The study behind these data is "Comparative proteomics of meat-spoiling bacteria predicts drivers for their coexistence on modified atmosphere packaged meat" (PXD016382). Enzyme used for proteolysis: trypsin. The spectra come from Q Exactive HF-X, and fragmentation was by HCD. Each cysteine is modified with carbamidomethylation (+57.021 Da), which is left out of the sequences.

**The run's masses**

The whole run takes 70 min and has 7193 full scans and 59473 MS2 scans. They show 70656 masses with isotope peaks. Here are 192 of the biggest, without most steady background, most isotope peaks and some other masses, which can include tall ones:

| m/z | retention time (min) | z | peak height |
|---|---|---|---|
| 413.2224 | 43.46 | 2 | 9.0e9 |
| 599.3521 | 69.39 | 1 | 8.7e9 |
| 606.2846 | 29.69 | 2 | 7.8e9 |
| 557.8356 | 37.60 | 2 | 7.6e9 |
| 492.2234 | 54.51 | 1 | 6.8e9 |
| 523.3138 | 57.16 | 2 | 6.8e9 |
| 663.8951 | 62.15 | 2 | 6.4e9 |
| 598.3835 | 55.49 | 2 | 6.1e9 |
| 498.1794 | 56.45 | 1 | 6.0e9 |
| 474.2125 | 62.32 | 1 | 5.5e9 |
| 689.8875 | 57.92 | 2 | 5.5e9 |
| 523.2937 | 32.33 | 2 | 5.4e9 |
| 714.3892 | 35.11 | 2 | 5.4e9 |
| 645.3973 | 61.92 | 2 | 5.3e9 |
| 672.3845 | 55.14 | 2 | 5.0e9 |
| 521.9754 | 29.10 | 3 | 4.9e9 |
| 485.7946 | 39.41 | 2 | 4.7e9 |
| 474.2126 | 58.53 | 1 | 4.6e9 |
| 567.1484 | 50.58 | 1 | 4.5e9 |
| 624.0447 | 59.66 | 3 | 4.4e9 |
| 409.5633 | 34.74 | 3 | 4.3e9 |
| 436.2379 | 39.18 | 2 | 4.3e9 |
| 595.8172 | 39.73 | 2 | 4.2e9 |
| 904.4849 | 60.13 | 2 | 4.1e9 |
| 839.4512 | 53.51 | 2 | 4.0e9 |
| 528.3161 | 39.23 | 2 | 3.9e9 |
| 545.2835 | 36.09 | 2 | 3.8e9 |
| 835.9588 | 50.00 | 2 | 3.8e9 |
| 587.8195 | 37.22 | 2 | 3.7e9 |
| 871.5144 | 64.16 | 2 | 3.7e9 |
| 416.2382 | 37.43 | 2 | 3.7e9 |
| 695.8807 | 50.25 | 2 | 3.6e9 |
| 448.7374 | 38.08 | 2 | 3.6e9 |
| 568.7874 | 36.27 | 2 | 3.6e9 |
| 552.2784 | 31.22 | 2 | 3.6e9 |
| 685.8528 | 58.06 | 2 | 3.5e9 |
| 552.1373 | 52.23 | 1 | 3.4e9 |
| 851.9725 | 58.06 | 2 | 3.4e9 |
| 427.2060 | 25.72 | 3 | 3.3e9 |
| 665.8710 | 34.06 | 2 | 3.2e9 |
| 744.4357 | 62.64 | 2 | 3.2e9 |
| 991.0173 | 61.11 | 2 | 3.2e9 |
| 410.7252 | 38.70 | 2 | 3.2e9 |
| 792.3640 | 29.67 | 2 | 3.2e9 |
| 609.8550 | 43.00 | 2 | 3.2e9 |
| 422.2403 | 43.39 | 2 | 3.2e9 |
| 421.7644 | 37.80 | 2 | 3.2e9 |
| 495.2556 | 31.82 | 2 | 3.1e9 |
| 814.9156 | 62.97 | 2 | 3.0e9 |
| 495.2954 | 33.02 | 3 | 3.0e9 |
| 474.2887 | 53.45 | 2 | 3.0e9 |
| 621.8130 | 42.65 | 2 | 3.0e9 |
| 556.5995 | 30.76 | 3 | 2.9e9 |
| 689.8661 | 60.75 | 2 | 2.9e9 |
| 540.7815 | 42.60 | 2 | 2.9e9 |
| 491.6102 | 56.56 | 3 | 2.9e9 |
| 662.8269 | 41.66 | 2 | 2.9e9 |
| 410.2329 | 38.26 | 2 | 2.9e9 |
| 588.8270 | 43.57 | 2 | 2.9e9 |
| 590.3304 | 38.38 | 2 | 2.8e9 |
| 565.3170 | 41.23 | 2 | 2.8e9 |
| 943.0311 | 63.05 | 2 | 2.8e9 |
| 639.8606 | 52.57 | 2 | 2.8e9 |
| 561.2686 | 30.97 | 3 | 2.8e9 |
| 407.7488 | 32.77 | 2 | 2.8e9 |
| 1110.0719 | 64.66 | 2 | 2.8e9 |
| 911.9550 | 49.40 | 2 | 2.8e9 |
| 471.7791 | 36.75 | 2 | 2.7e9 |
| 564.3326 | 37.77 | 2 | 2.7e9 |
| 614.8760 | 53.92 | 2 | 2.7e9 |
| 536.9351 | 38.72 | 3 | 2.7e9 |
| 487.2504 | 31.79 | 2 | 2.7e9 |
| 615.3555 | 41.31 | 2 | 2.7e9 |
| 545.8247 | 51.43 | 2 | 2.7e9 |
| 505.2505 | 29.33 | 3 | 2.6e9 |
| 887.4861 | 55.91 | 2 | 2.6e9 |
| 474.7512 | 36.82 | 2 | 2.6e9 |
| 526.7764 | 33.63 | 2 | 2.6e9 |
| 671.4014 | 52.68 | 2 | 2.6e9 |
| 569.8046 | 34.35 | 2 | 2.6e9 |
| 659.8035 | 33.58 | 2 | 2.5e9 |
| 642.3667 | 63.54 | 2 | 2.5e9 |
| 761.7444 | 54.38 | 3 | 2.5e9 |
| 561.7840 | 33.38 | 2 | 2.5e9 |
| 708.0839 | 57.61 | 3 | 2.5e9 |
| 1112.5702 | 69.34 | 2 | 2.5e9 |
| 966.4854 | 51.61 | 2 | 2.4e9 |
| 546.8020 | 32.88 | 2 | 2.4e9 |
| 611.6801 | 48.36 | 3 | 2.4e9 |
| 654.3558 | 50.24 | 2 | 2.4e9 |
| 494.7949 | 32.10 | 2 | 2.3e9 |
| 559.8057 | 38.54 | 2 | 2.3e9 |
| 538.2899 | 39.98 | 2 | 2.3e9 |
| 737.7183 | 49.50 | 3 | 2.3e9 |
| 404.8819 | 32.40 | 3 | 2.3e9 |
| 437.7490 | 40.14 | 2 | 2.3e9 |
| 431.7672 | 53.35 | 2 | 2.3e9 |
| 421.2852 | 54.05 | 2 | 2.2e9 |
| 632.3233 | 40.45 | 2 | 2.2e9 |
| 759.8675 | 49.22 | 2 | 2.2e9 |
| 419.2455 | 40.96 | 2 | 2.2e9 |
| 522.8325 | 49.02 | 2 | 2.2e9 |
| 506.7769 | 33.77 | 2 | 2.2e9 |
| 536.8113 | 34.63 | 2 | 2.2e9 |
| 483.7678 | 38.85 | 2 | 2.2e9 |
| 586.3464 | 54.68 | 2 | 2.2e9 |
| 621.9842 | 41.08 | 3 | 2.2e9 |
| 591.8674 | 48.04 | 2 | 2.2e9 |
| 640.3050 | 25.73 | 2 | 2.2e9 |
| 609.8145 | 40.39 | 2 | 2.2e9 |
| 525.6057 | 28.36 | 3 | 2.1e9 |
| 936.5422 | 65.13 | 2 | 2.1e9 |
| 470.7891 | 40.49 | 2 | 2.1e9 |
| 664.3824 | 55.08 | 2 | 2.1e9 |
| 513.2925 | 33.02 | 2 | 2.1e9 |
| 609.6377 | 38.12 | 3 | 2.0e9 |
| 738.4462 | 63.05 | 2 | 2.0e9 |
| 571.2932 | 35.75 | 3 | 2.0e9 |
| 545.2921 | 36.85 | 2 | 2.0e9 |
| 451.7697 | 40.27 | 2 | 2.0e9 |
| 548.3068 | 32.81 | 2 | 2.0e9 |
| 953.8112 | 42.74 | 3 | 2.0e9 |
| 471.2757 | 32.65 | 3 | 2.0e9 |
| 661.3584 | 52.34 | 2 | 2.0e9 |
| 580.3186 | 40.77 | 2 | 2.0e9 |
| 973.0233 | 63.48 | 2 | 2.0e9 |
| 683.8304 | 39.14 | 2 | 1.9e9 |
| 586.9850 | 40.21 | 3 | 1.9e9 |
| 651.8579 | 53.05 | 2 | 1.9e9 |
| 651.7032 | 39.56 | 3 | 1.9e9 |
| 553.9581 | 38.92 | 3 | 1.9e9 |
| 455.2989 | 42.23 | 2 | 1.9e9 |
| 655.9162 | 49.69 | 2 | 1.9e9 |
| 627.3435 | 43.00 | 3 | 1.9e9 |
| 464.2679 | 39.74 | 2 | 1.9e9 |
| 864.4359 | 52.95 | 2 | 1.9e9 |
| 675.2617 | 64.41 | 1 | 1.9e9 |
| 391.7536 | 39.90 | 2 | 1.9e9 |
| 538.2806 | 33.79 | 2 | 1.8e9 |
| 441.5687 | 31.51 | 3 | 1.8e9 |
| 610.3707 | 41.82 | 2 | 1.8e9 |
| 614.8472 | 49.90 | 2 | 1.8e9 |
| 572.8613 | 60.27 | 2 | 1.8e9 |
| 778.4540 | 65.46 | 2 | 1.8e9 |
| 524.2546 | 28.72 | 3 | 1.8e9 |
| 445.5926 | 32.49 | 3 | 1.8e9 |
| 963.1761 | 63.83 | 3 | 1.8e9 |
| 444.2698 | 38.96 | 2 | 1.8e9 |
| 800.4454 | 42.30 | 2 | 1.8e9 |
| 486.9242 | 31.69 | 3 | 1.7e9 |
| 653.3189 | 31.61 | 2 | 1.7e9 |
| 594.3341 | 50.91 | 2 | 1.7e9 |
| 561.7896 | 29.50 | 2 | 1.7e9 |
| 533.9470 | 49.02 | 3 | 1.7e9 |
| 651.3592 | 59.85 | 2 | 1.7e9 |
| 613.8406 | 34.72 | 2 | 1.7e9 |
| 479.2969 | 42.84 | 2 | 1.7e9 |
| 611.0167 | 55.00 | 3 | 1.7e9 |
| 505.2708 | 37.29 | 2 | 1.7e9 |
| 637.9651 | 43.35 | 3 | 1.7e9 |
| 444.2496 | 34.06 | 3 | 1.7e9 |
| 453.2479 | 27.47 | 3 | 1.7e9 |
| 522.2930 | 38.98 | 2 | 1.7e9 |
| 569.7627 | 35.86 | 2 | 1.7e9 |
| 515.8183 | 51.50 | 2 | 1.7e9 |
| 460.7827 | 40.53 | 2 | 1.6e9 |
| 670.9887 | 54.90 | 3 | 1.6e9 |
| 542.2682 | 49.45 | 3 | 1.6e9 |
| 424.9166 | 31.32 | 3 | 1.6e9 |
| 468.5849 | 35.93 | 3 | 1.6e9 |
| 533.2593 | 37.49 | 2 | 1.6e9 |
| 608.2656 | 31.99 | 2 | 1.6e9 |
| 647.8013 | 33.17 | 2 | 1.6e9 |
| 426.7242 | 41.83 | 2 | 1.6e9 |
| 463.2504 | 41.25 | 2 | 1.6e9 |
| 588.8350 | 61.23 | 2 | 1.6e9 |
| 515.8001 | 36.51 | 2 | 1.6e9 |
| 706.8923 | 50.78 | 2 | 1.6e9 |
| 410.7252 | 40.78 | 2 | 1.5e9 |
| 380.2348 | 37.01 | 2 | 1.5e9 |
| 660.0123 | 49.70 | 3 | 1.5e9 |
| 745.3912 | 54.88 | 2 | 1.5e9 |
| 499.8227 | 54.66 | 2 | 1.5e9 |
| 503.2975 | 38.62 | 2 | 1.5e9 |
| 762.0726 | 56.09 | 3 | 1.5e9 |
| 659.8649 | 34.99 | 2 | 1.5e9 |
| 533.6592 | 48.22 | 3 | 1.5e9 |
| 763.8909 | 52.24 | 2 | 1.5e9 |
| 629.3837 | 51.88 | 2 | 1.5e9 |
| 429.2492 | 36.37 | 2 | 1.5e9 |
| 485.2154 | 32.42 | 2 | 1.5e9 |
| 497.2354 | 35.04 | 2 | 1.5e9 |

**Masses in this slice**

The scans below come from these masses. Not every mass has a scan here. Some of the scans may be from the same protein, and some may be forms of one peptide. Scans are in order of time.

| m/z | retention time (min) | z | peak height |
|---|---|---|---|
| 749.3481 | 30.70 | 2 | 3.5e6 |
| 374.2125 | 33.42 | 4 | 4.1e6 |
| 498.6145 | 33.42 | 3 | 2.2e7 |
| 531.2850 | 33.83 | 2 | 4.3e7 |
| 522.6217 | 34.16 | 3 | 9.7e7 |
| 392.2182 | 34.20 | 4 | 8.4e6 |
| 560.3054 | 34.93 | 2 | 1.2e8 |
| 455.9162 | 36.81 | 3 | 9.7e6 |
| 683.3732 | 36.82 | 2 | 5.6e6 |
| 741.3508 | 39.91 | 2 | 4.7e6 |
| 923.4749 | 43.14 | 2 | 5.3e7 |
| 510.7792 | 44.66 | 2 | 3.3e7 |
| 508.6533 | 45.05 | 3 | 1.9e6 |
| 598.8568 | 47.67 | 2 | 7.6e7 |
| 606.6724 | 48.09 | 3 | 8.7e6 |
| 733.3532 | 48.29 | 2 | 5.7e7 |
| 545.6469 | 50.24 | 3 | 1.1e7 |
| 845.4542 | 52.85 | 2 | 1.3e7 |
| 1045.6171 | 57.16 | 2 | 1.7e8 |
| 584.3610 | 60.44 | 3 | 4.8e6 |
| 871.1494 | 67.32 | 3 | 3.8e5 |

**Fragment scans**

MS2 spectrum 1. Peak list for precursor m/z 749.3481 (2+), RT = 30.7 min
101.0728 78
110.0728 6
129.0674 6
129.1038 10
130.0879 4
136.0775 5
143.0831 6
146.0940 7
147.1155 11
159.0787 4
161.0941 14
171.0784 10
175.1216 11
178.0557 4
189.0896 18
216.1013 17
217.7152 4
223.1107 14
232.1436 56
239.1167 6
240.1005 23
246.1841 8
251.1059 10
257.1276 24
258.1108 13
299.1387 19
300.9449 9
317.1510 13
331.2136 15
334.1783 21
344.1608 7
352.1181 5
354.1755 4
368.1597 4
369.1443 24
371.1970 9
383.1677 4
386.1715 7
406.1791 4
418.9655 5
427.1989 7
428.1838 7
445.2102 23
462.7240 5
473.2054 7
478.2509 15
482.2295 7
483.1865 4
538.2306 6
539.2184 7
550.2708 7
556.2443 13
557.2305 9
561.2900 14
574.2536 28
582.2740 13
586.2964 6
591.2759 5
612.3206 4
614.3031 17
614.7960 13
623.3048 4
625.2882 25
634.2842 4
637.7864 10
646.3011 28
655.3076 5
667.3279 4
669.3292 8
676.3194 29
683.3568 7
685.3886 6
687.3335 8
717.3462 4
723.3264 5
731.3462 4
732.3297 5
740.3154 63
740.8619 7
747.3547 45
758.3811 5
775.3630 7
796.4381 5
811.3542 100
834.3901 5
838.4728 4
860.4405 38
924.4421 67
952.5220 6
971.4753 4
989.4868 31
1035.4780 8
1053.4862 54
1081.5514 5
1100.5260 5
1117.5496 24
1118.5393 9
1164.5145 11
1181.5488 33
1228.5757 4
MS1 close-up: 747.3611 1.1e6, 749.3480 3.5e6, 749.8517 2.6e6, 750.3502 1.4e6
Leading candidate: TSQQELADM(+15.99)M(+15.99)VGR
How sure: 0.99
Also possible: none in contention
Fragment ions: 101.0728 immonium Q | 161.0941 a2 | 171.0784 b2-H2O | 175.1216 y1 | 189.0896 b2 | 216.1013 internal SQ | 232.1436 y2 | 240.1005 internal QE-H2O | 257.1276 internal QQ | 258.1108 internal QE | 299.1387 b3-H2O | 317.1510 b3 | 331.2136 y3 | 344.1608 internal SQQ | 368.1597 internal QQE-H2O | 371.1970 internal QEL | 386.1715 internal QQE | 406.1791 y7++ | 427.1989 b4-H2O | 428.1838 b4-NH3 | 445.2102 b4 | 462.7240 y8++ | 473.2054 internal SQQE | 478.2509 y4 | 556.2443 b5-H2O | 557.2305 b5-NH3 | 561.2900 y5-CH4SO | 574.2536 b5 | 582.2740 y10-H2O++ | 591.2759 y10++ | 623.3048 y11-CH4SO++ | 625.2882 y5 | 646.3011 y11-H2O++ | 655.3076 y11++ | 669.3292 b6-H2O | 676.3194 y6-CH4SO | 687.3335 b6 | 717.3462 precursor-CH4SO++ | 740.3154 y6 | 747.3547 y7-CH4SO | 758.3811 b7 | 811.3542 y7 | 860.4405 y8-CH4SO | 924.4421 y8 | 989.4868 y9-CH4SO | 1035.4780 y9-H2O | 1053.4862 y9 | 1117.5496 y10-CH4SO | 1164.5145 y10-NH3 | 1181.5488 y10

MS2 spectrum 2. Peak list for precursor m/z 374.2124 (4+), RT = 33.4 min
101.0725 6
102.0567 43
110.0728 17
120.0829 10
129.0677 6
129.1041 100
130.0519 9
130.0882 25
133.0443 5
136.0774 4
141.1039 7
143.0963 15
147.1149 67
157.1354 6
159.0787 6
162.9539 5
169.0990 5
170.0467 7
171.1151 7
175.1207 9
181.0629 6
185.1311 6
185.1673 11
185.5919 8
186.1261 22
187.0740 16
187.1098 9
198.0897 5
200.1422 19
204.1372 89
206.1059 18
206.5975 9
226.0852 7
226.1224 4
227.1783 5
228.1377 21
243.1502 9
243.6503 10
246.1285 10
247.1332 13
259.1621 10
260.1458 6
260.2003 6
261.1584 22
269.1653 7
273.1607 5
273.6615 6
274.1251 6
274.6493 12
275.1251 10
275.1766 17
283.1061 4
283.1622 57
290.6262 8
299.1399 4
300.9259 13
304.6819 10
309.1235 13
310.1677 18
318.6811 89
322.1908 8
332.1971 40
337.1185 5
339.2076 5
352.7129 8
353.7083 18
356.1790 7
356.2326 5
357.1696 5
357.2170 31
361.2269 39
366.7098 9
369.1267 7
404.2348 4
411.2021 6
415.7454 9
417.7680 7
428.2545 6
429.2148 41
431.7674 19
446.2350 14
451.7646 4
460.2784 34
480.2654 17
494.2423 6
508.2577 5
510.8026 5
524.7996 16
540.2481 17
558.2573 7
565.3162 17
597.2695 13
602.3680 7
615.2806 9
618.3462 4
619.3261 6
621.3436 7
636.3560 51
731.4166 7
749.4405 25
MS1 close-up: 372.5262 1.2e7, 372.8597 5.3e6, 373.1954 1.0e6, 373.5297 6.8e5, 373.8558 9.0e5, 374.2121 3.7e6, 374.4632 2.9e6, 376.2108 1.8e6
Leading candidate: KGEIHALLGENGAGK
How sure: 0.99
Also possible: none in contention
Fragment ions: 101.0725 internal GA-CO | 102.0567 immonium E | 110.0728 immonium H | 129.0677 internal GA | 129.1041 y1-H2O | 130.0882 y1-NH3 | 147.1149 y1 | 157.1354 internal AL-CO | 159.0787 internal GE-CO | 169.0990 b2-NH3 | 171.1151 internal LG | 185.1311 internal AL | 186.1261 b2 | 187.0740 internal GE | 187.1098 y2-NH3 | 204.1372 y2 | 227.1783 internal LL | 274.6493 b5-NH3++ | 275.1766 y3 | 283.1622 b5++ | 310.1677 b6-NH3++ | 318.6811 b6++ | 322.1908 internal IHA | 332.1971 y4 | 366.7098 b7-NH3++ | 428.2545 b4 | 429.2148 y5-NH3 | 431.7674 b8++ | 451.7646 b9-NH3++ | 460.2784 b9++ | 524.7996 b10++ | 558.2573 y6-NH3 | 565.3162 b5 | 615.2806 y7-NH3 | 618.3462 b6-H2O | 619.3261 b6-NH3 | 636.3560 b6 | 749.4405 b7

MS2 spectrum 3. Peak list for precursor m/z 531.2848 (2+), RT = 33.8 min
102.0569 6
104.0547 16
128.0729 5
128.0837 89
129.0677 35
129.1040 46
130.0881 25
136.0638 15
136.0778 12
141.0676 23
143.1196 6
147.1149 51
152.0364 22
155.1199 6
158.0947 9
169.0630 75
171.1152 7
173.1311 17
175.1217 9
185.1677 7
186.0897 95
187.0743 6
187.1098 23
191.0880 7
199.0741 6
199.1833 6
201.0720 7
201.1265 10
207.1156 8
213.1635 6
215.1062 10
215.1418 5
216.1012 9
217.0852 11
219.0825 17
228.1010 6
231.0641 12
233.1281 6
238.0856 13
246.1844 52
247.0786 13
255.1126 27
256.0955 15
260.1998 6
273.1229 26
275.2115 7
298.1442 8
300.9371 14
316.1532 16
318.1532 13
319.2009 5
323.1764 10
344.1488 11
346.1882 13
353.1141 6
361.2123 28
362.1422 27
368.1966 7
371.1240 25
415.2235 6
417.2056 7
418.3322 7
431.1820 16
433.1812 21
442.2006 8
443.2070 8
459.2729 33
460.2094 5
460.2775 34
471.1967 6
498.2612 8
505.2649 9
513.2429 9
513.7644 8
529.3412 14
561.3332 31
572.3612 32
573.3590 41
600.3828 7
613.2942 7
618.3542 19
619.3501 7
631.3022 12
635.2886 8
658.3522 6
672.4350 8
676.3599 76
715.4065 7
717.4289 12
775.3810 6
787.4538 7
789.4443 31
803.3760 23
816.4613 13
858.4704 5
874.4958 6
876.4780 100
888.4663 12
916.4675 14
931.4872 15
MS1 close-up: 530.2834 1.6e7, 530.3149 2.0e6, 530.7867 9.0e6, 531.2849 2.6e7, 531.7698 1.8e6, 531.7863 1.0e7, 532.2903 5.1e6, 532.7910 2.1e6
Leading candidate: GQSIDTVDVK
How sure: 0.99
Also possible: none in contention
Fragment ions: 129.1040 y1-H2O | 130.0881 y1-NH3 | 147.1149 y1 | 158.0947 a2 | 169.0630 b2-NH3 | 186.0897 b2 | 246.1844 y2 | 255.1126 b3-H2O | 256.0955 b3-NH3 | 273.1229 b3 | 298.1442 internal SID-H2O | 316.1532 internal SID | 361.2123 y3 | 368.1966 b4-H2O | 415.2235 internal TVDV | 417.2056 internal SIDT | 431.1820 internal DTVD | 460.2775 y4 | 561.3332 y5 | 658.3522 y6-H2O | 676.3599 y6 | 789.4443 y7 | 858.4704 y8-H2O | 876.4780 y8
Probable second peptide in the scan: MDTDAPLTAK [z=2] - 247.0786 b2 | 319.2009 y3 | 529.3412 y5 | 600.3828 y6 | 715.4065 y7 | 816.4613 y8 | 931.4872 y9

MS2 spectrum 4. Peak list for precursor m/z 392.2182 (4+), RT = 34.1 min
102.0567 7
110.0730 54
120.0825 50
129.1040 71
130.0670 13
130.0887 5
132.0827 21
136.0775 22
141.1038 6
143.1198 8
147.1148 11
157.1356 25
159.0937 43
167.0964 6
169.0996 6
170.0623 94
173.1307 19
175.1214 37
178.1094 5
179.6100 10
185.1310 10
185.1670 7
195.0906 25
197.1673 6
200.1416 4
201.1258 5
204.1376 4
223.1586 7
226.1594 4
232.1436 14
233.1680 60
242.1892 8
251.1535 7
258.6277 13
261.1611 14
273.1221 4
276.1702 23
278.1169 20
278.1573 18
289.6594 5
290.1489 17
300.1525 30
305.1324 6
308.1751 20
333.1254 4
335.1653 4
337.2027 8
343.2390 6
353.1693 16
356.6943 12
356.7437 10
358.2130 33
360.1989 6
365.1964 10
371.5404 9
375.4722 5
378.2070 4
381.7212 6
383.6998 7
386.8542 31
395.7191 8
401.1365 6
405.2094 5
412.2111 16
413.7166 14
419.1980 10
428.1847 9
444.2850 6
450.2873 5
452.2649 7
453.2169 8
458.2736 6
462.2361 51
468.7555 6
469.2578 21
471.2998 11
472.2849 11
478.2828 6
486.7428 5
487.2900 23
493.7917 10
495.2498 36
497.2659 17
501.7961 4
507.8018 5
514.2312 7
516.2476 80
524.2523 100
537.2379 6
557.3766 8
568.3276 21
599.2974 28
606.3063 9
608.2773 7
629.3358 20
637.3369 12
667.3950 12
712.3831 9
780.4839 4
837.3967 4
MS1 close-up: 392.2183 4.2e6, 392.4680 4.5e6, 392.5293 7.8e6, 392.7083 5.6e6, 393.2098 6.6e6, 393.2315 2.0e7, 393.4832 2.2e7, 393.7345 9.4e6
Leading candidate: KITETGLGHIPEDR
How sure: 0.99
Also possible: none in contention
Fragment ions: 102.0567 immonium E | 110.0730 immonium H | 175.1214 y1 | 242.1892 b2 | 258.6277 y4++ | 273.1221 y2-NH3 | 290.1489 y2 | 308.1751 internal LGH | 343.2390 b3 | 365.1964 internal GLGH | 383.6998 y6++ | 412.2111 y7++ | 419.1980 y3 | 444.2850 a4 | 468.7555 y8++ | 472.2849 b4 | 497.2659 y9++ | 516.2476 y4 | 629.3358 y5

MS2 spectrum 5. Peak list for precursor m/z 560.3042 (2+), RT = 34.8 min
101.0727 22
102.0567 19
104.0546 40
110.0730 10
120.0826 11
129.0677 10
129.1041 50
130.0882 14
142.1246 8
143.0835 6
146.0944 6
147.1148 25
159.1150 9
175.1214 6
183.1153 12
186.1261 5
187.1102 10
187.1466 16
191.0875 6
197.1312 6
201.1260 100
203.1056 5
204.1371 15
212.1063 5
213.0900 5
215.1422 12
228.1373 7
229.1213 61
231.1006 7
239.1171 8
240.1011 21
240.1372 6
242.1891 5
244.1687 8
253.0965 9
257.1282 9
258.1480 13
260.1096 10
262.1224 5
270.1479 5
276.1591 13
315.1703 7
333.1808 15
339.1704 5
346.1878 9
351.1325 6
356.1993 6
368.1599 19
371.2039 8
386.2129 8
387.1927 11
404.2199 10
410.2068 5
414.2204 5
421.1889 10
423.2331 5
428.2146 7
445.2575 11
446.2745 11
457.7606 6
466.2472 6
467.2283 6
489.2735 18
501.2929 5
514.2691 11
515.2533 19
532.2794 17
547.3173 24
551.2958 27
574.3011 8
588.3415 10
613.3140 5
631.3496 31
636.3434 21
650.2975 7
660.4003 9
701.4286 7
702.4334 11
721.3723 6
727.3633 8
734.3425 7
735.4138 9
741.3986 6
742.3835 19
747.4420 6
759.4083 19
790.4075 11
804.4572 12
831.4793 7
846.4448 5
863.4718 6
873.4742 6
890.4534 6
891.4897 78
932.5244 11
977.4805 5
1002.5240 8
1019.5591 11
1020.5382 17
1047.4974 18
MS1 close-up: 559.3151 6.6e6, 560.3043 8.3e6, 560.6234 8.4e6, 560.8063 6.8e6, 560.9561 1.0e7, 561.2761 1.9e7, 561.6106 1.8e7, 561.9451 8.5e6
Leading candidate: VESGSITLEGK
How sure: 0.98
Also possible: none in contention
Fragment ions: 102.0567 immonium E | 129.1041 y1-H2O | 130.0882 y1-NH3 | 147.1148 y1 | 186.1261 y2-H2O | 187.1102 y2-NH3 | 201.1260 a2 | 204.1371 y2 | 229.1213 b2 | 240.1372 internal GSI-H2O | 258.1480 internal GSI | 315.1703 y3-H2O | 333.1808 y3 | 547.3173 y5 | 551.2958 precursor-H2O++ | 660.4003 y6 | 747.4420 y7 | 804.4572 y8 | 873.4742 y9-H2O | 891.4897 y9 | 1002.5240 y10-H2O | 1020.5382 y10

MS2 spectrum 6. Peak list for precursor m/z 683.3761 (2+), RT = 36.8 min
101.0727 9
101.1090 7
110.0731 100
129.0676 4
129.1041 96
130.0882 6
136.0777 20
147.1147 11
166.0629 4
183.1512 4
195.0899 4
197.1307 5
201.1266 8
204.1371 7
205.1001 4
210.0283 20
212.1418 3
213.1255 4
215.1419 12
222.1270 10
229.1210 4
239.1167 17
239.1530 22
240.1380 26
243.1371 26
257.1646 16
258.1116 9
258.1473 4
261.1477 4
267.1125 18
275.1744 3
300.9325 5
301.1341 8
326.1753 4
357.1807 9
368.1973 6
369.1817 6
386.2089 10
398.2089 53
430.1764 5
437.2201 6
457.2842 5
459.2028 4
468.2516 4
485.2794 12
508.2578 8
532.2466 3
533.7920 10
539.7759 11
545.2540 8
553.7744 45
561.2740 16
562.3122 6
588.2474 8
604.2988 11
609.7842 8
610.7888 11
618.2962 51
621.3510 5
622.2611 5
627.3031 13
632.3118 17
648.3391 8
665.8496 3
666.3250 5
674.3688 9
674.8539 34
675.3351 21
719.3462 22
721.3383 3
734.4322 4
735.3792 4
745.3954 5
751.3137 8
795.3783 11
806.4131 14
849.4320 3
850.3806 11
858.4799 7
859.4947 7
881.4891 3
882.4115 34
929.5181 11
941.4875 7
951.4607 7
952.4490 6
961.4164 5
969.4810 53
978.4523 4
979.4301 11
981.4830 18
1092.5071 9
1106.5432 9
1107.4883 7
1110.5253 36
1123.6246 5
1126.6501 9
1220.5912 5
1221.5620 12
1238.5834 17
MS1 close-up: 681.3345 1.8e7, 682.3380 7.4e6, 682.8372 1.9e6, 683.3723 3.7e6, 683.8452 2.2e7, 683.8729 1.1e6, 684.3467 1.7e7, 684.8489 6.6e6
Compared with scan 2, the neutral mass is about 128.08 Da lighter. The peaks in common include that scan's y1, y2 and y3.
Leading candidate: GEIHALLGENGAGK
How sure: 0.90
Also possible: none in contention
Fragment ions: 101.1090 immonium K | 110.0731 immonium H | 129.1041 y1-H2O | 130.0882 y1-NH3 | 147.1147 y1 | 204.1371 y2 | 258.1473 y3-NH3 | 275.1744 y3 | 437.2201 b4 | 508.2578 b5 | 533.7920 y11++ | 632.3118 y7 | 674.3688 precursor-H2O++ | 674.8539 precursor-NH3++ | 734.4322 b7 | 745.3954 y8 | 858.4799 y9 | 929.5181 y10
Probable second peptide in the scan: KQEVYSAYHEL [z=2] - 257.1646 b2 | 261.1477 y2 | 386.2089 b3 | 398.2089 y3 | 485.2794 b4 | 561.2740 y4 | 719.3462 y6 | 735.3792 b6 | 806.4131 b7 | 882.4115 y7 | 969.4810 b8 | 981.4830 y8 | 1106.5432 b9 | 1110.5253 y9 | 1238.5834 y10

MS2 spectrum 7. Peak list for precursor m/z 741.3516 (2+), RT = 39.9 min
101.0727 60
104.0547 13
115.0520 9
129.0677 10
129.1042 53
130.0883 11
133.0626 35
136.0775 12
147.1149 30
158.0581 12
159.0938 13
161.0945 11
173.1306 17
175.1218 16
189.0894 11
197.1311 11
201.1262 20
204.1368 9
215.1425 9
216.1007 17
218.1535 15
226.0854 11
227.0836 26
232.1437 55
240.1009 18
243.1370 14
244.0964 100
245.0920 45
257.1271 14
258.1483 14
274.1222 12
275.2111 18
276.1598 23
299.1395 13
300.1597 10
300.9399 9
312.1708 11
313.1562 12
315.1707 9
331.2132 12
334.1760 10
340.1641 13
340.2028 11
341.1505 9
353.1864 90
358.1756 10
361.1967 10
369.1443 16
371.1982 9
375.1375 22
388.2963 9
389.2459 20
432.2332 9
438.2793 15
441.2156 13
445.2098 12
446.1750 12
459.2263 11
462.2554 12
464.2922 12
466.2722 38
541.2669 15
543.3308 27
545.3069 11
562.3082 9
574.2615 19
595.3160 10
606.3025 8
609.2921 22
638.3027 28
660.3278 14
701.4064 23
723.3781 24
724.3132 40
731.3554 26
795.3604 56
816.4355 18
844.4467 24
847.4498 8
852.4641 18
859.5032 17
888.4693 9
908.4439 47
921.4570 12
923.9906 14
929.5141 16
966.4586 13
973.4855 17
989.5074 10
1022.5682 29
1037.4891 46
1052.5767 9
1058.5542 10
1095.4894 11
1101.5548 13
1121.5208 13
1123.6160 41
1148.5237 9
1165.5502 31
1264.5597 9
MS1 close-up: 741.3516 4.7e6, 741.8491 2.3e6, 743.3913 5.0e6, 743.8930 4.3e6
Relative to scan 1, this peptide measures about 15.99 Da lighter. Recurring here: scan 1's b2, b4, y1, y2 and y3. Shifted by that mass: scan 1's y4 to 462.2554, y5 to 609.2921, y7 to 795.3604, y8 to 908.4439, y9 to 1037.4891.
Leading candidate: TSQQELADM(+15.99)MVGR
How sure: 0.90
Also possible: TSQQELADMM(+15.99)VGR, 0.10
These differ only in where the modification sits.
Fragment ions for the leading candidate: 101.0727 immonium Q | 104.0547 immonium M | 161.0945 a2 | 175.1218 y1 | 189.0894 b2 | 232.1437 y2 | 299.1395 b3-H2O | 300.1597 internal LAD | 331.2132 y3 | 353.1864 internal QEL-H2O | 371.1982 internal QEL | 445.2098 b4 | 462.2554 y4 | 609.2921 y5 | 638.3027 y11-H2O++ | 731.3554 y7-CH4SO | 795.3604 y7 | 844.4467 y8-CH4SO | 908.4439 y8 | 973.4855 y9-CH4SO | 1037.4891 y9 | 1101.5548 y10-CH4SO | 1148.5237 y10-NH3 | 1165.5502 y10
Probable second peptide in the scan: DQMAIDKTM(+15.99)IELDGTPNKGK [z=3] - 147.1149 y1 | 204.1368 y2 | 244.0964 b2 | 375.1375 b3 | 446.1750 b4 | 543.3308 y5 | 701.4064 y7 | 816.4355 y8 | 929.5141 y9

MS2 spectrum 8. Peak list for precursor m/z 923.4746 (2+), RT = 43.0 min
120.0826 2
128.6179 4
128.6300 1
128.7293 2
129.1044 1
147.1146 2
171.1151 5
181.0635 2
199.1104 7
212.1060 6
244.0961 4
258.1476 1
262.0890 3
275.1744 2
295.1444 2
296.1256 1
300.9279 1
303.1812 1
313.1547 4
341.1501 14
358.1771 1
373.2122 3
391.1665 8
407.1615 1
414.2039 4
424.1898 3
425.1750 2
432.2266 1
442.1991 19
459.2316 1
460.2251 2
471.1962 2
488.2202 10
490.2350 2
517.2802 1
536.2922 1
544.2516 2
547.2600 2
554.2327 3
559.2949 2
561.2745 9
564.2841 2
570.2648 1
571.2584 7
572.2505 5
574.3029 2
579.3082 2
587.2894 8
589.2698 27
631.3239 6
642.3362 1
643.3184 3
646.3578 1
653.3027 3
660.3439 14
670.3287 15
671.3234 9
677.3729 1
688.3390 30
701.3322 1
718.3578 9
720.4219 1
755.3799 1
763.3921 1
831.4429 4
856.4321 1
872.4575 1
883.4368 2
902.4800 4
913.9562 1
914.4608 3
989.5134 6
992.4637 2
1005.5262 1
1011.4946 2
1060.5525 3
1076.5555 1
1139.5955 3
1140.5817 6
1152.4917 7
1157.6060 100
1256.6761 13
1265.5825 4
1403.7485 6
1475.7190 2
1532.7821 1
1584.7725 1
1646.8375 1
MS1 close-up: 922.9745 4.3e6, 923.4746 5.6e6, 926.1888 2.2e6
Leading candidate: TPNEFVPASALSGGNQQK picked at isotope +1
How sure: 0.99
Also possible: none in contention
Fragment ions: 120.0826 immonium F | 129.1044 y1-H2O | 147.1146 y1 | 171.1151 a2 | 199.1104 b2 | 212.1060 internal PN | 244.0961 internal NE | 258.1476 y2-NH3 | 275.1744 y2 | 295.1444 b3-H2O | 296.1256 b3-NH3 | 313.1547 b3 | 341.1501 internal PNE | 391.1665 internal NEF | 414.2039 a4 | 424.1898 b4-H2O | 425.1750 b4-NH3 | 442.1991 b4 | 488.2202 internal PNEF | 490.2350 internal NEFV | 517.2802 y4 | 561.2745 a5 | 571.2584 b5-H2O | 574.3029 y5 | 579.3082 y12++ | 587.2894 internal PNEFV | 589.2698 b5 | 631.3239 y6 | 660.3439 a6 | 670.3287 b6-H2O | 688.3390 b6 | 701.3322 y7-NH3 | 718.3578 y7 | 831.4429 y8 | 856.4321 b8 | 902.4800 y9 | 914.4608 precursor-NH3++ | 989.5134 y10 | 1060.5525 y11 | 1139.5955 y12-H2O | 1140.5817 y12-NH3 | 1157.6060 y12 | 1256.6761 y13 | 1403.7485 y14 | 1532.7821 y15 | 1646.8375 y16

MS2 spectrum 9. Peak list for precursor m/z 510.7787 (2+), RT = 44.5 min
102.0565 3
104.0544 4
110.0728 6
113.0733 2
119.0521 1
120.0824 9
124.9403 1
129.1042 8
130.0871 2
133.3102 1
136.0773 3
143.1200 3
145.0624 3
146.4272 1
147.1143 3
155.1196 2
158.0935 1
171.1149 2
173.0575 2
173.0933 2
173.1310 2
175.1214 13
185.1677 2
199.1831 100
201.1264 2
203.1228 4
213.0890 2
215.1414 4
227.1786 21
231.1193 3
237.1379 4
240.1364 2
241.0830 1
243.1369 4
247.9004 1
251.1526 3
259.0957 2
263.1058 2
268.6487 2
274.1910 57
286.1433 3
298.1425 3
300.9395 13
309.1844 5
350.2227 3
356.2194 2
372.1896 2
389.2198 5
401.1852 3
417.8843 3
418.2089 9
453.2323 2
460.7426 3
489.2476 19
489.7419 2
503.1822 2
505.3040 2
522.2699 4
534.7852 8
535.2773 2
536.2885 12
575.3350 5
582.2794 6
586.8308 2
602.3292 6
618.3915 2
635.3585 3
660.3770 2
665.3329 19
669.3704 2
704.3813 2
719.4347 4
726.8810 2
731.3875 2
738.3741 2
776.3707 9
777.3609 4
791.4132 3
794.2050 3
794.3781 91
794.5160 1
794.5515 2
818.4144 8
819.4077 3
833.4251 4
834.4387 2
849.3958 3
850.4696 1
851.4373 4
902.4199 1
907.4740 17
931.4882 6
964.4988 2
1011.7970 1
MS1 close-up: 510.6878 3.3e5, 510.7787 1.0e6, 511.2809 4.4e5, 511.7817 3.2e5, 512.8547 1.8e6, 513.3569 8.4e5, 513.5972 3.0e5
Leading candidate: LIEEFDVR
How sure: 0.99
Also possible: none in contention
Fragment ions: 102.0565 immonium E | 120.0824 immonium F | 158.0935 y1-NH3 | 175.1214 y1 | 199.1831 a2 | 215.1414 internal IE-CO | 227.1786 b2 | 241.0830 internal EE-H2O | 243.1369 internal IE | 259.0957 internal EE | 263.1058 internal FD | 268.6487 y4++ | 274.1910 y2 | 356.2194 b3 | 372.1896 y3-NH3 | 389.2198 y3 | 536.2885 y4 | 665.3329 y5 | 776.3707 y6-H2O | 794.3781 y6

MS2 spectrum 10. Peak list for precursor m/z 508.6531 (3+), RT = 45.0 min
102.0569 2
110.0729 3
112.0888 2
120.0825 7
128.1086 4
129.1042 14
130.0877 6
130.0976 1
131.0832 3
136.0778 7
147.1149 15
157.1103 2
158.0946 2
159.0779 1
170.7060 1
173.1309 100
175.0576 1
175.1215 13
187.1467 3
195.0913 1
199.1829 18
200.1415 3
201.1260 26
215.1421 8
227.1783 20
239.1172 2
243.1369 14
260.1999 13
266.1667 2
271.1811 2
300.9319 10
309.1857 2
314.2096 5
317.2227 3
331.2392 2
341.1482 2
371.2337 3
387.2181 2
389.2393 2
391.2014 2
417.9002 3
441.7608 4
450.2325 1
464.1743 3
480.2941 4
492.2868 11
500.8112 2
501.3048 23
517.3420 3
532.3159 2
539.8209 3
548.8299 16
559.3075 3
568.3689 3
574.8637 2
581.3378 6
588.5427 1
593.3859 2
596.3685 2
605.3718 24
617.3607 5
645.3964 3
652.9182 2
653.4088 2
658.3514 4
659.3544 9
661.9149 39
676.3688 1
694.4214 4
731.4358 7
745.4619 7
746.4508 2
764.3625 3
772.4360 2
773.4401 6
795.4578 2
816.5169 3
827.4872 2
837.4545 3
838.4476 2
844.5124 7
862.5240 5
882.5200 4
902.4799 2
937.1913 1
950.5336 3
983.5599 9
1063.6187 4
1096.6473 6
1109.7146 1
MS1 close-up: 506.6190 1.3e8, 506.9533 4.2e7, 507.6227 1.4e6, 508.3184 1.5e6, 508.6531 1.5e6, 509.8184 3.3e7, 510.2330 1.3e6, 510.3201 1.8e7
Leading candidate: SIILITHKLDEIK picked at isotope +1
How sure: 0.99
Also possible: none in contention
Fragment ions: 102.0569 immonium E | 110.0729 immonium H | 129.1042 y1-H2O | 130.0877 y1-NH3 | 147.1149 y1 | 173.1309 a2 | 187.1467 internal IT-CO | 199.1829 internal II-CO | 201.1260 b2 | 215.1421 internal IT | 227.1783 internal II | 239.1172 internal TH | 243.1369 internal EI | 260.1999 y2 | 266.1667 internal HK | 309.1857 y5++ | 314.2096 b3 | 371.2337 y3-H2O | 389.2393 y3 | 441.7608 y7++ | 492.2868 y8++ | 539.8209 y9-H2O++ | 548.8299 y9++ | 596.3685 y10-H2O++ | 605.3718 y10++ | 617.3607 y5 | 653.4088 y11-NH3++ | 661.9149 y11++ | 745.4619 y6 | 882.5200 y7 | 983.5599 y8 | 1096.6473 y9

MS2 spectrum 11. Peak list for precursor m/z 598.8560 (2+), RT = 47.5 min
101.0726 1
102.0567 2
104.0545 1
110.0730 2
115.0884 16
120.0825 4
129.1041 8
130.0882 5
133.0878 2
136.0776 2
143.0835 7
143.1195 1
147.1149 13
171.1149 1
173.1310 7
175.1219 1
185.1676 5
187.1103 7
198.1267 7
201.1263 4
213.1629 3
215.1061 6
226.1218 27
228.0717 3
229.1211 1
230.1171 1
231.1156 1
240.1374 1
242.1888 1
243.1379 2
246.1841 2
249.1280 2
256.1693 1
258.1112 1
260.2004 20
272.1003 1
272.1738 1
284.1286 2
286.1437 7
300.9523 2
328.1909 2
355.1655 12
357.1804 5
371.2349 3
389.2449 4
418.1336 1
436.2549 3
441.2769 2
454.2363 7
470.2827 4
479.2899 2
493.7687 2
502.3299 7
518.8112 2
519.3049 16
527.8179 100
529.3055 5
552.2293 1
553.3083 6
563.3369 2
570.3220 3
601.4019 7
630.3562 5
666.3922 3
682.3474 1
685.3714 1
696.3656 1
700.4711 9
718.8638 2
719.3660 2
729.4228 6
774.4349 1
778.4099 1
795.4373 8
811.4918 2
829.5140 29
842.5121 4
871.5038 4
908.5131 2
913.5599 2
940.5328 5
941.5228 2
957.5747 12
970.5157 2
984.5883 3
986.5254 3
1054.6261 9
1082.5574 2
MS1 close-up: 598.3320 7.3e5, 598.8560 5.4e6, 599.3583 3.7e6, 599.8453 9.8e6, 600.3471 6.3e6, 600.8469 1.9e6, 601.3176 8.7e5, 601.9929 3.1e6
Leading candidate: AAPQEVVLEIK
How sure: 0.99
Also possible: none in contention
Fragment ions: 101.0726 immonium Q | 102.0567 immonium E | 115.0884 a2 | 129.1041 y1-H2O | 130.0882 y1-NH3 | 143.0835 b2 | 147.1149 y1 | 185.1676 internal VL-CO | 198.1267 internal PQ-CO | 201.1263 internal EV-CO | 213.1629 internal VL | 226.1218 internal PQ | 229.1211 internal EV | 230.1171 internal QE-CO | 240.1374 b3 | 242.1888 y2-H2O | 243.1379 internal LE | 258.1112 internal QE | 260.2004 y2 | 328.1909 internal EVV | 355.1655 internal PQE | 357.1804 internal QEV | 371.2349 y3-H2O | 389.2449 y3 | 441.2769 internal EVVL | 454.2363 internal PQEV | 470.2827 y8-H2O++ | 479.2899 y8++ | 502.3299 y4 | 518.8112 y9-H2O++ | 519.3049 y9-NH3++ | 527.8179 y9++ | 553.3083 internal PQEVV | 563.3369 y10++ | 601.4019 y5 | 666.3922 internal PQEVVL | 700.4711 y6 | 829.5140 y7 | 957.5747 y8 | 1054.6261 y9

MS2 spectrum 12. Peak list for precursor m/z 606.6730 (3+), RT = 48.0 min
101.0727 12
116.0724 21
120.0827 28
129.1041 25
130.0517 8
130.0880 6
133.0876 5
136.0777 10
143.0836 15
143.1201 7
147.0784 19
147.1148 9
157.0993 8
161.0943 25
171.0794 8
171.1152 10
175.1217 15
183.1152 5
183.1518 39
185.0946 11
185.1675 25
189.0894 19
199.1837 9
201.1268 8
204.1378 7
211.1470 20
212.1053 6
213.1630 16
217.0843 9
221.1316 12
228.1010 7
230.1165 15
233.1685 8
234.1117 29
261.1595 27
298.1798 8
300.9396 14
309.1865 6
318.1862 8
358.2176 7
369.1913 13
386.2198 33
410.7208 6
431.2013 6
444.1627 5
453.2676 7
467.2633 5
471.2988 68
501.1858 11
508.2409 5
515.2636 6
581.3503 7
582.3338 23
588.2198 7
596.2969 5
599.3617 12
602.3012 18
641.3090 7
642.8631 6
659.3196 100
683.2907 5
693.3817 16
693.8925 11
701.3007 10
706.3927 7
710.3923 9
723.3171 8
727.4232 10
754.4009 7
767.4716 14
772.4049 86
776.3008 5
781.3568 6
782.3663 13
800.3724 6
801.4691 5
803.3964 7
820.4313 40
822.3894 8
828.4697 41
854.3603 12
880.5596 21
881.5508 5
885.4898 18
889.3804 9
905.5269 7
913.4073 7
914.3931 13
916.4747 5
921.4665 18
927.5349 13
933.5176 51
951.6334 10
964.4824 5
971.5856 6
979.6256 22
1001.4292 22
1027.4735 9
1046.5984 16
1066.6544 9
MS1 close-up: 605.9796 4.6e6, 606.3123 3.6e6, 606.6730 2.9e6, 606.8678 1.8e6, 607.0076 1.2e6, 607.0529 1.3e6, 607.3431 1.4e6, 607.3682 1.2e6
Leading candidate: KFTVTENIILGSEPNR
How sure: 0.99
Also possible: none in contention
Fragment ions: 120.0827 immonium F | 175.1217 y1 | 369.1913 y3-NH3 | 386.2198 y3 | 410.7208 b7++ | 467.2633 b8++ | 515.2636 y4 | 602.3012 y5 | 641.3090 y6-H2O | 659.3196 y6 | 706.3927 b6 | 754.4009 y7-H2O | 772.4049 y7 | 820.4313 b7 | 885.4898 y8 | 905.5269 a8 | 933.5176 b8 | 1046.5984 b9
Probable second peptide in the scan: VLRPAMVIVSQ [z=2] - 147.0784 y1 | 213.1630 b2 | 234.1117 y2 | 767.4716 b7 | 880.5596 b8 | 979.6256 b9 | 1066.6544 b10

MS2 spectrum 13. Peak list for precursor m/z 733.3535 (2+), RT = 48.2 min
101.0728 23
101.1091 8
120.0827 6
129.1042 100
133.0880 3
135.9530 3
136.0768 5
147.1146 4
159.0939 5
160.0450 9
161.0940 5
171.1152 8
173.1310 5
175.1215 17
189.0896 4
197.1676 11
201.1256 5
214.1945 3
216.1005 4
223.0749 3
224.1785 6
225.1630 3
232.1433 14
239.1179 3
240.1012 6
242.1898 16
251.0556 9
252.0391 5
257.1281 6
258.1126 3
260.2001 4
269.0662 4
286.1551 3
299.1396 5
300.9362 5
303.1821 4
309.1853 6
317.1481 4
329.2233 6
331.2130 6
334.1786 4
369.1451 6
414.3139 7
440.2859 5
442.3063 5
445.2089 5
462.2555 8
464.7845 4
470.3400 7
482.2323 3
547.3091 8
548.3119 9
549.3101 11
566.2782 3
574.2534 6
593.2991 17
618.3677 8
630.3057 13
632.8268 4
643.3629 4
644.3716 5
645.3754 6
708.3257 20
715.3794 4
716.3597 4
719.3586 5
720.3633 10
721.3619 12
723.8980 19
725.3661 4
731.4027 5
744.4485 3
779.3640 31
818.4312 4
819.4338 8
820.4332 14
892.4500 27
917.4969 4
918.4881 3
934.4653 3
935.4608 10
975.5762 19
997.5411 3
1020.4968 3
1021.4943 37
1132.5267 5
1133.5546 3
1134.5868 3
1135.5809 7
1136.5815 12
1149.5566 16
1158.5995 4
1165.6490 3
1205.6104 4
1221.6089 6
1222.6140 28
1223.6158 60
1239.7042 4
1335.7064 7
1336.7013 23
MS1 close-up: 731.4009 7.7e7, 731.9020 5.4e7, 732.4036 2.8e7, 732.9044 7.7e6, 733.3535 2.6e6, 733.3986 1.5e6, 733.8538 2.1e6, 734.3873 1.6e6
Relative to scan 7, this peptide measures about 16.00 Da lighter. Shared peaks include scan 7's b2, b4, y1, y2, y3 and y4. Moved by the same mass: scan 7's y5 to 593.2991, y7 to 779.3640, y8 to 892.4500, y9 to 1021.4943, y10 to 1149.5566.
Leading candidate: TSQQELADMMVGR
How sure: 0.99
Also possible: none in contention
Fragment ions: 101.0728 immonium Q | 161.0940 a2 | 175.1215 y1 | 189.0896 b2 | 232.1433 y2 | 299.1396 b3-H2O | 317.1481 b3 | 331.2130 y3 | 445.2089 b4 | 462.2555 y4 | 566.2782 y10-H2O++ | 574.2534 b5 | 593.2991 y5 | 630.3057 y11-H2O++ | 708.3257 y6 | 779.3640 y7 | 892.4500 y8 | 1021.4943 y9 | 1132.5267 y10-NH3 | 1149.5566 y10

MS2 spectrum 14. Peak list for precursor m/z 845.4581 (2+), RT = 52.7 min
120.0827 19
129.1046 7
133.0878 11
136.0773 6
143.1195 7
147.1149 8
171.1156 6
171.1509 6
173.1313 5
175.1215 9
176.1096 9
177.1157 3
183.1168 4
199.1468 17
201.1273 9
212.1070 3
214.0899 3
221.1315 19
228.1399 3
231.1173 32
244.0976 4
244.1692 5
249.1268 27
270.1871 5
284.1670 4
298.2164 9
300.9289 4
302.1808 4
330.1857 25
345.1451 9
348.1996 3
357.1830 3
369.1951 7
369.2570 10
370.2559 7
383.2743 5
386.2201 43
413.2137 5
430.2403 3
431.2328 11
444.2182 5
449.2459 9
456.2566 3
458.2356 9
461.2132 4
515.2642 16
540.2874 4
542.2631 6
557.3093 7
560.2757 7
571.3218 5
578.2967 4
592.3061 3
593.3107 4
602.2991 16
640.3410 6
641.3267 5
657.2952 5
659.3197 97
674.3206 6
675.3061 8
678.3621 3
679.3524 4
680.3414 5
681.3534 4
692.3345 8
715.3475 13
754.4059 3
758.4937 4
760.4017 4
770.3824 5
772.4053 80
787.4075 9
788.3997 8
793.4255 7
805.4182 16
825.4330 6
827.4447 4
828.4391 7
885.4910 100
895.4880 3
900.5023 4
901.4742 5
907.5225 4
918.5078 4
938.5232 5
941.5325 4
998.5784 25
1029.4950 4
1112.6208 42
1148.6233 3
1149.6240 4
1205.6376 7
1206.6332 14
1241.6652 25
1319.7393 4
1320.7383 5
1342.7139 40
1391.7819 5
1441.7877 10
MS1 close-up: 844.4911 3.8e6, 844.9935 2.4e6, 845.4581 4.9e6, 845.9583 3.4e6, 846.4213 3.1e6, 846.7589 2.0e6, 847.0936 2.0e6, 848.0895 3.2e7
Relative to scan 12, the neutral mass is about 128.10 Da lighter. Recurring here: that scan's y1, y3, y4, y5, y6, y7 and y8. Moved by the same mass: scan 12's b7 to 692.3345 (b6 here), b8 to 805.4182 (b7 here), b9 to 918.5078 (b8 here).
Leading candidate: FTVTENIILGSEPNR
How sure: 0.99
Also possible: none in contention
Fragment ions: 120.0827 immonium F | 143.1195 internal LG-CO | 171.1156 internal LG | 173.1313 internal TV-CO | 175.1215 y1 | 183.1168 internal TV-H2O | 201.1273 internal TV | 212.1070 internal PN | 221.1315 a2 | 231.1173 b2-H2O | 244.0976 internal EN | 249.1268 b2 | 330.1857 b3-H2O | 345.1451 internal TEN | 348.1996 b3 | 357.1830 internal ENI | 369.1951 y3-NH3 | 386.2201 y3 | 431.2328 b4-H2O | 444.2182 internal VTEN | 449.2459 b4 | 515.2642 y4 | 560.2757 b5-H2O | 602.2991 y5 | 659.3197 y6 | 674.3206 b6-H2O | 675.3061 b6-NH3 | 692.3345 b6 | 772.4053 y7 | 787.4075 b7-H2O | 788.3997 b7-NH3 | 805.4182 b7 | 885.4910 y8 | 900.5023 b8-H2O | 901.4742 b8-NH3 | 918.5078 b8 | 998.5784 y9 | 1112.6208 y10 | 1241.6652 y11 | 1342.7139 y12 | 1441.7877 y13

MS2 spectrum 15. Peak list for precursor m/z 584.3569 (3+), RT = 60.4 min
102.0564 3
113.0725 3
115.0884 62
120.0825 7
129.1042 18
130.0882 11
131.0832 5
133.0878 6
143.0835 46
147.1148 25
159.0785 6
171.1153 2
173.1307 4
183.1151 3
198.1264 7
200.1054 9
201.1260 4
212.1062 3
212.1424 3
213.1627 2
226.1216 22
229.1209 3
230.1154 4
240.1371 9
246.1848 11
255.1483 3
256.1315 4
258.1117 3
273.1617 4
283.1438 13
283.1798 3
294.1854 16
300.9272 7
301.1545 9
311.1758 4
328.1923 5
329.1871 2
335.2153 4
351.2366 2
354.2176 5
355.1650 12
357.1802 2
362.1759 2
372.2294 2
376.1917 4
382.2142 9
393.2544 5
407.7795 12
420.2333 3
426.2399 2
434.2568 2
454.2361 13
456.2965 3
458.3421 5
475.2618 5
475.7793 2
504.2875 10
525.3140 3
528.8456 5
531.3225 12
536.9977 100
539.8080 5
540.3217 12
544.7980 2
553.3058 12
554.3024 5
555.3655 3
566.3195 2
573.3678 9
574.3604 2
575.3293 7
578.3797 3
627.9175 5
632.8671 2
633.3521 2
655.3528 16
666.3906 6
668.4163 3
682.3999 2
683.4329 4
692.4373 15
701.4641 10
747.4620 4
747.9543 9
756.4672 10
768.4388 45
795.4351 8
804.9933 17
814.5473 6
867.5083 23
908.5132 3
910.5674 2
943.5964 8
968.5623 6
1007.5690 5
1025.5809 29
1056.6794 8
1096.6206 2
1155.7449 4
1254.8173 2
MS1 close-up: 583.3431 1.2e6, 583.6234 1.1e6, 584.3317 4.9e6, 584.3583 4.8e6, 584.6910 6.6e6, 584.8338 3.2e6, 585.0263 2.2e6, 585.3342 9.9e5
Relative to scan 11, this peptide measures about 554.35 Da heavier. Recurring here: scan 11's b2, b3 and y1. Moved by the same mass: scan 11's y2 to 814.5473 (y7 here), y3 to 943.5964 (y8 here), y4 to 1056.6794 (y9 here), y5 to 1155.7449 (y10 here), y6 to 1254.8173 (y11 here).
Leading candidate: AAPQEVVLEIKDLVVK
How sure: 0.99
Also possible: none in contention
Fragment ions: 102.0564 immonium E | 115.0884 a2 | 129.1042 y1-H2O | 130.0882 y1-NH3 | 143.0835 b2 | 147.1148 y1 | 173.1307 y3++ | 212.1424 a3 | 240.1371 b3 | 246.1848 y2 | 328.1923 internal EVV | 351.2366 y6++ | 355.1650 internal PQE | 357.1802 internal QEV | 407.7795 y7++ | 454.2361 internal PQEV | 458.3421 y4 | 528.8456 y9++ | 536.9977 y14+++ | 553.3058 internal PQEVV | 573.3678 y5 | 578.3797 y10++ | 627.9175 y11++ | 666.3906 internal PQEVVL | 683.4329 y12-H2O++ | 692.4373 y12++ | 701.4641 y6 | 747.4620 y13-H2O++ | 747.9543 y13-NH3++ | 756.4672 y13++ | 804.9933 y14++ | 814.5473 y7 | 943.5964 y8 | 1056.6794 y9 | 1155.7449 y10 | 1254.8173 y11
Probable second peptide in the scan: AAGTVLDFVFK [z=2] - 200.1054 b3 | 294.1854 y2 | 301.1545 b4 | 393.2544 y3 | 540.3217 y4 | 655.3528 y5 | 768.4388 y6 | 867.5083 y7 | 968.5623 y8 | 1025.5809 y9 | 1096.6206 y10

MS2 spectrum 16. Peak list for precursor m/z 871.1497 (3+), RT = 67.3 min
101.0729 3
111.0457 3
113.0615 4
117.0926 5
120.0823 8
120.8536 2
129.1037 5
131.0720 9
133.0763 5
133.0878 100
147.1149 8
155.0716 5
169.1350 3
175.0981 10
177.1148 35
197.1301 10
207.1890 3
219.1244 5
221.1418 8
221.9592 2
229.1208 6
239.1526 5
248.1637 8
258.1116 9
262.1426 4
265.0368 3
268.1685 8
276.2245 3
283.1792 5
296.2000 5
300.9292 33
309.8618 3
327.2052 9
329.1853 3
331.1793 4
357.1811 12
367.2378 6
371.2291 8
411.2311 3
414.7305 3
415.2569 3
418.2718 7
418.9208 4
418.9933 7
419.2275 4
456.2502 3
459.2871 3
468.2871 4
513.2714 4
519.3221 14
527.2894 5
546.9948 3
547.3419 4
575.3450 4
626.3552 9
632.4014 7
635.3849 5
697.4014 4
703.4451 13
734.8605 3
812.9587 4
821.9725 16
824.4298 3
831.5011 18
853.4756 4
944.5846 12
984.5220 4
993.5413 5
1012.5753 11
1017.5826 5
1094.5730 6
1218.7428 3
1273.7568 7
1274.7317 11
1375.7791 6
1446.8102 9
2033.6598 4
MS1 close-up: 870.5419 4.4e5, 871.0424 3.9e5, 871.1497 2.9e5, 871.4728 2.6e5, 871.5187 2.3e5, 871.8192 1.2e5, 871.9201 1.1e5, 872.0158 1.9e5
Leading candidate: AGEVVGIAGIDGNGQSELIQAITGLTK
How sure: 0.99
Also possible: none in contention
Fragment ions: 101.0729 a2 | 129.1037 y1-H2O | 147.1149 y1 | 248.1637 y2 | 258.1116 b3 | 329.1853 a4 | 357.1811 b4 | 418.2718 y4 | 456.2502 b5 | 513.2714 b6 | 519.3221 y5 | 626.3552 b7 | 632.4014 y6 | 697.4014 b8 | 703.4451 y7 | 831.5011 y8 | 944.5846 y9 | 984.5220 y20-H2O++ | 993.5413 y20++ | 1273.7568 y12

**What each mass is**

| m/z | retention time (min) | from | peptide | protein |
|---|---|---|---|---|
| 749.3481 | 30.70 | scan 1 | TSQQELADM(+15.99)M(+15.99)VGR | Heme ABC transporter ATP-binding protein (A0A2R8A253) |
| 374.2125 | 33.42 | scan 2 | KGEIHALLGENGAGK | Heme ABC transporter ATP-binding protein (A0A2R8A253) |
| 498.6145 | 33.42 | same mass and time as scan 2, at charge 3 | KGEIHALLGENGAGK | Heme ABC transporter ATP-binding protein (A0A2R8A253) |
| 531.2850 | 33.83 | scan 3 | GQSIDTVDVK | Heme ABC transporter ATP-binding protein (A0A2R8A253) |
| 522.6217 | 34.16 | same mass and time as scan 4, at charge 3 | KITETGLGHIPEDR | Heme ABC transporter ATP-binding protein (A0A2R8A253) |
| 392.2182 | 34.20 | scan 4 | KITETGLGHIPEDR | Heme ABC transporter ATP-binding protein (A0A2R8A253) |
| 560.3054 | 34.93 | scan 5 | VESGSITLEGK | Heme ABC transporter ATP-binding protein (A0A2R8A253) |
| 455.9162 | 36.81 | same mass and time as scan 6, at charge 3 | GEIHALLGENGAGK | Heme ABC transporter ATP-binding protein (A0A2R8A253) |
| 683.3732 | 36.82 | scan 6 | GEIHALLGENGAGK | Heme ABC transporter ATP-binding protein (A0A2R8A253) |
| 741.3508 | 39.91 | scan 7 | TSQQELADM(+15.99)MVGR (site uncertain) | Heme ABC transporter ATP-binding protein (A0A2R8A253) |
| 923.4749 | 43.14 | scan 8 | TPNEFVPASALSGGNQQK picked at isotope +1 | Heme ABC transporter ATP-binding protein (A0A2R8A253) |
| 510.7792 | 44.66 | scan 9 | LIEEFDVR | Heme ABC transporter ATP-binding protein (A0A2R8A253) |
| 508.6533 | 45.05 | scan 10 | SIILITHKLDEIK picked at isotope +1 | Heme ABC transporter ATP-binding protein (A0A2R8A253) |
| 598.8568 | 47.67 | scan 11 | AAPQEVVLEIK | Heme ABC transporter ATP-binding protein (A0A2R8A253) |
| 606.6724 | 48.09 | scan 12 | KFTVTENIILGSEPNR | Heme ABC transporter ATP-binding protein (A0A2R8A253) |
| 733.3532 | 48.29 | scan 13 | TSQQELADMMVGR | Heme ABC transporter ATP-binding protein (A0A2R8A253) |
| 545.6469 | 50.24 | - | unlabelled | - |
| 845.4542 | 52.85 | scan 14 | FTVTENIILGSEPNR | Heme ABC transporter ATP-binding protein (A0A2R8A253) |
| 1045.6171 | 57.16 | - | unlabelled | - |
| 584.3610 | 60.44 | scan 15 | AAPQEVVLEIKDLVVK | Heme ABC transporter ATP-binding protein (A0A2R8A253) |
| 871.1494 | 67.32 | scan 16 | AGEVVGIAGIDGNGQSELIQAITGLTK | Heme ABC transporter ATP-binding protein (A0A2R8A253) |

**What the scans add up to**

- Scans 1, 2, 3, 4, 5, 6, 7, 8, 9, 10, 11, 12, 13, 14, 15 and 16: 14 peptides of Heme ABC transporter ATP-binding protein (CKN69_12510, A0A2R8A253). These scans cover residues 32-46, 96-111, 195-207, 219-228, 230-242, 253-268, 285-322, 331-344 and 387-412 of its 529 residues.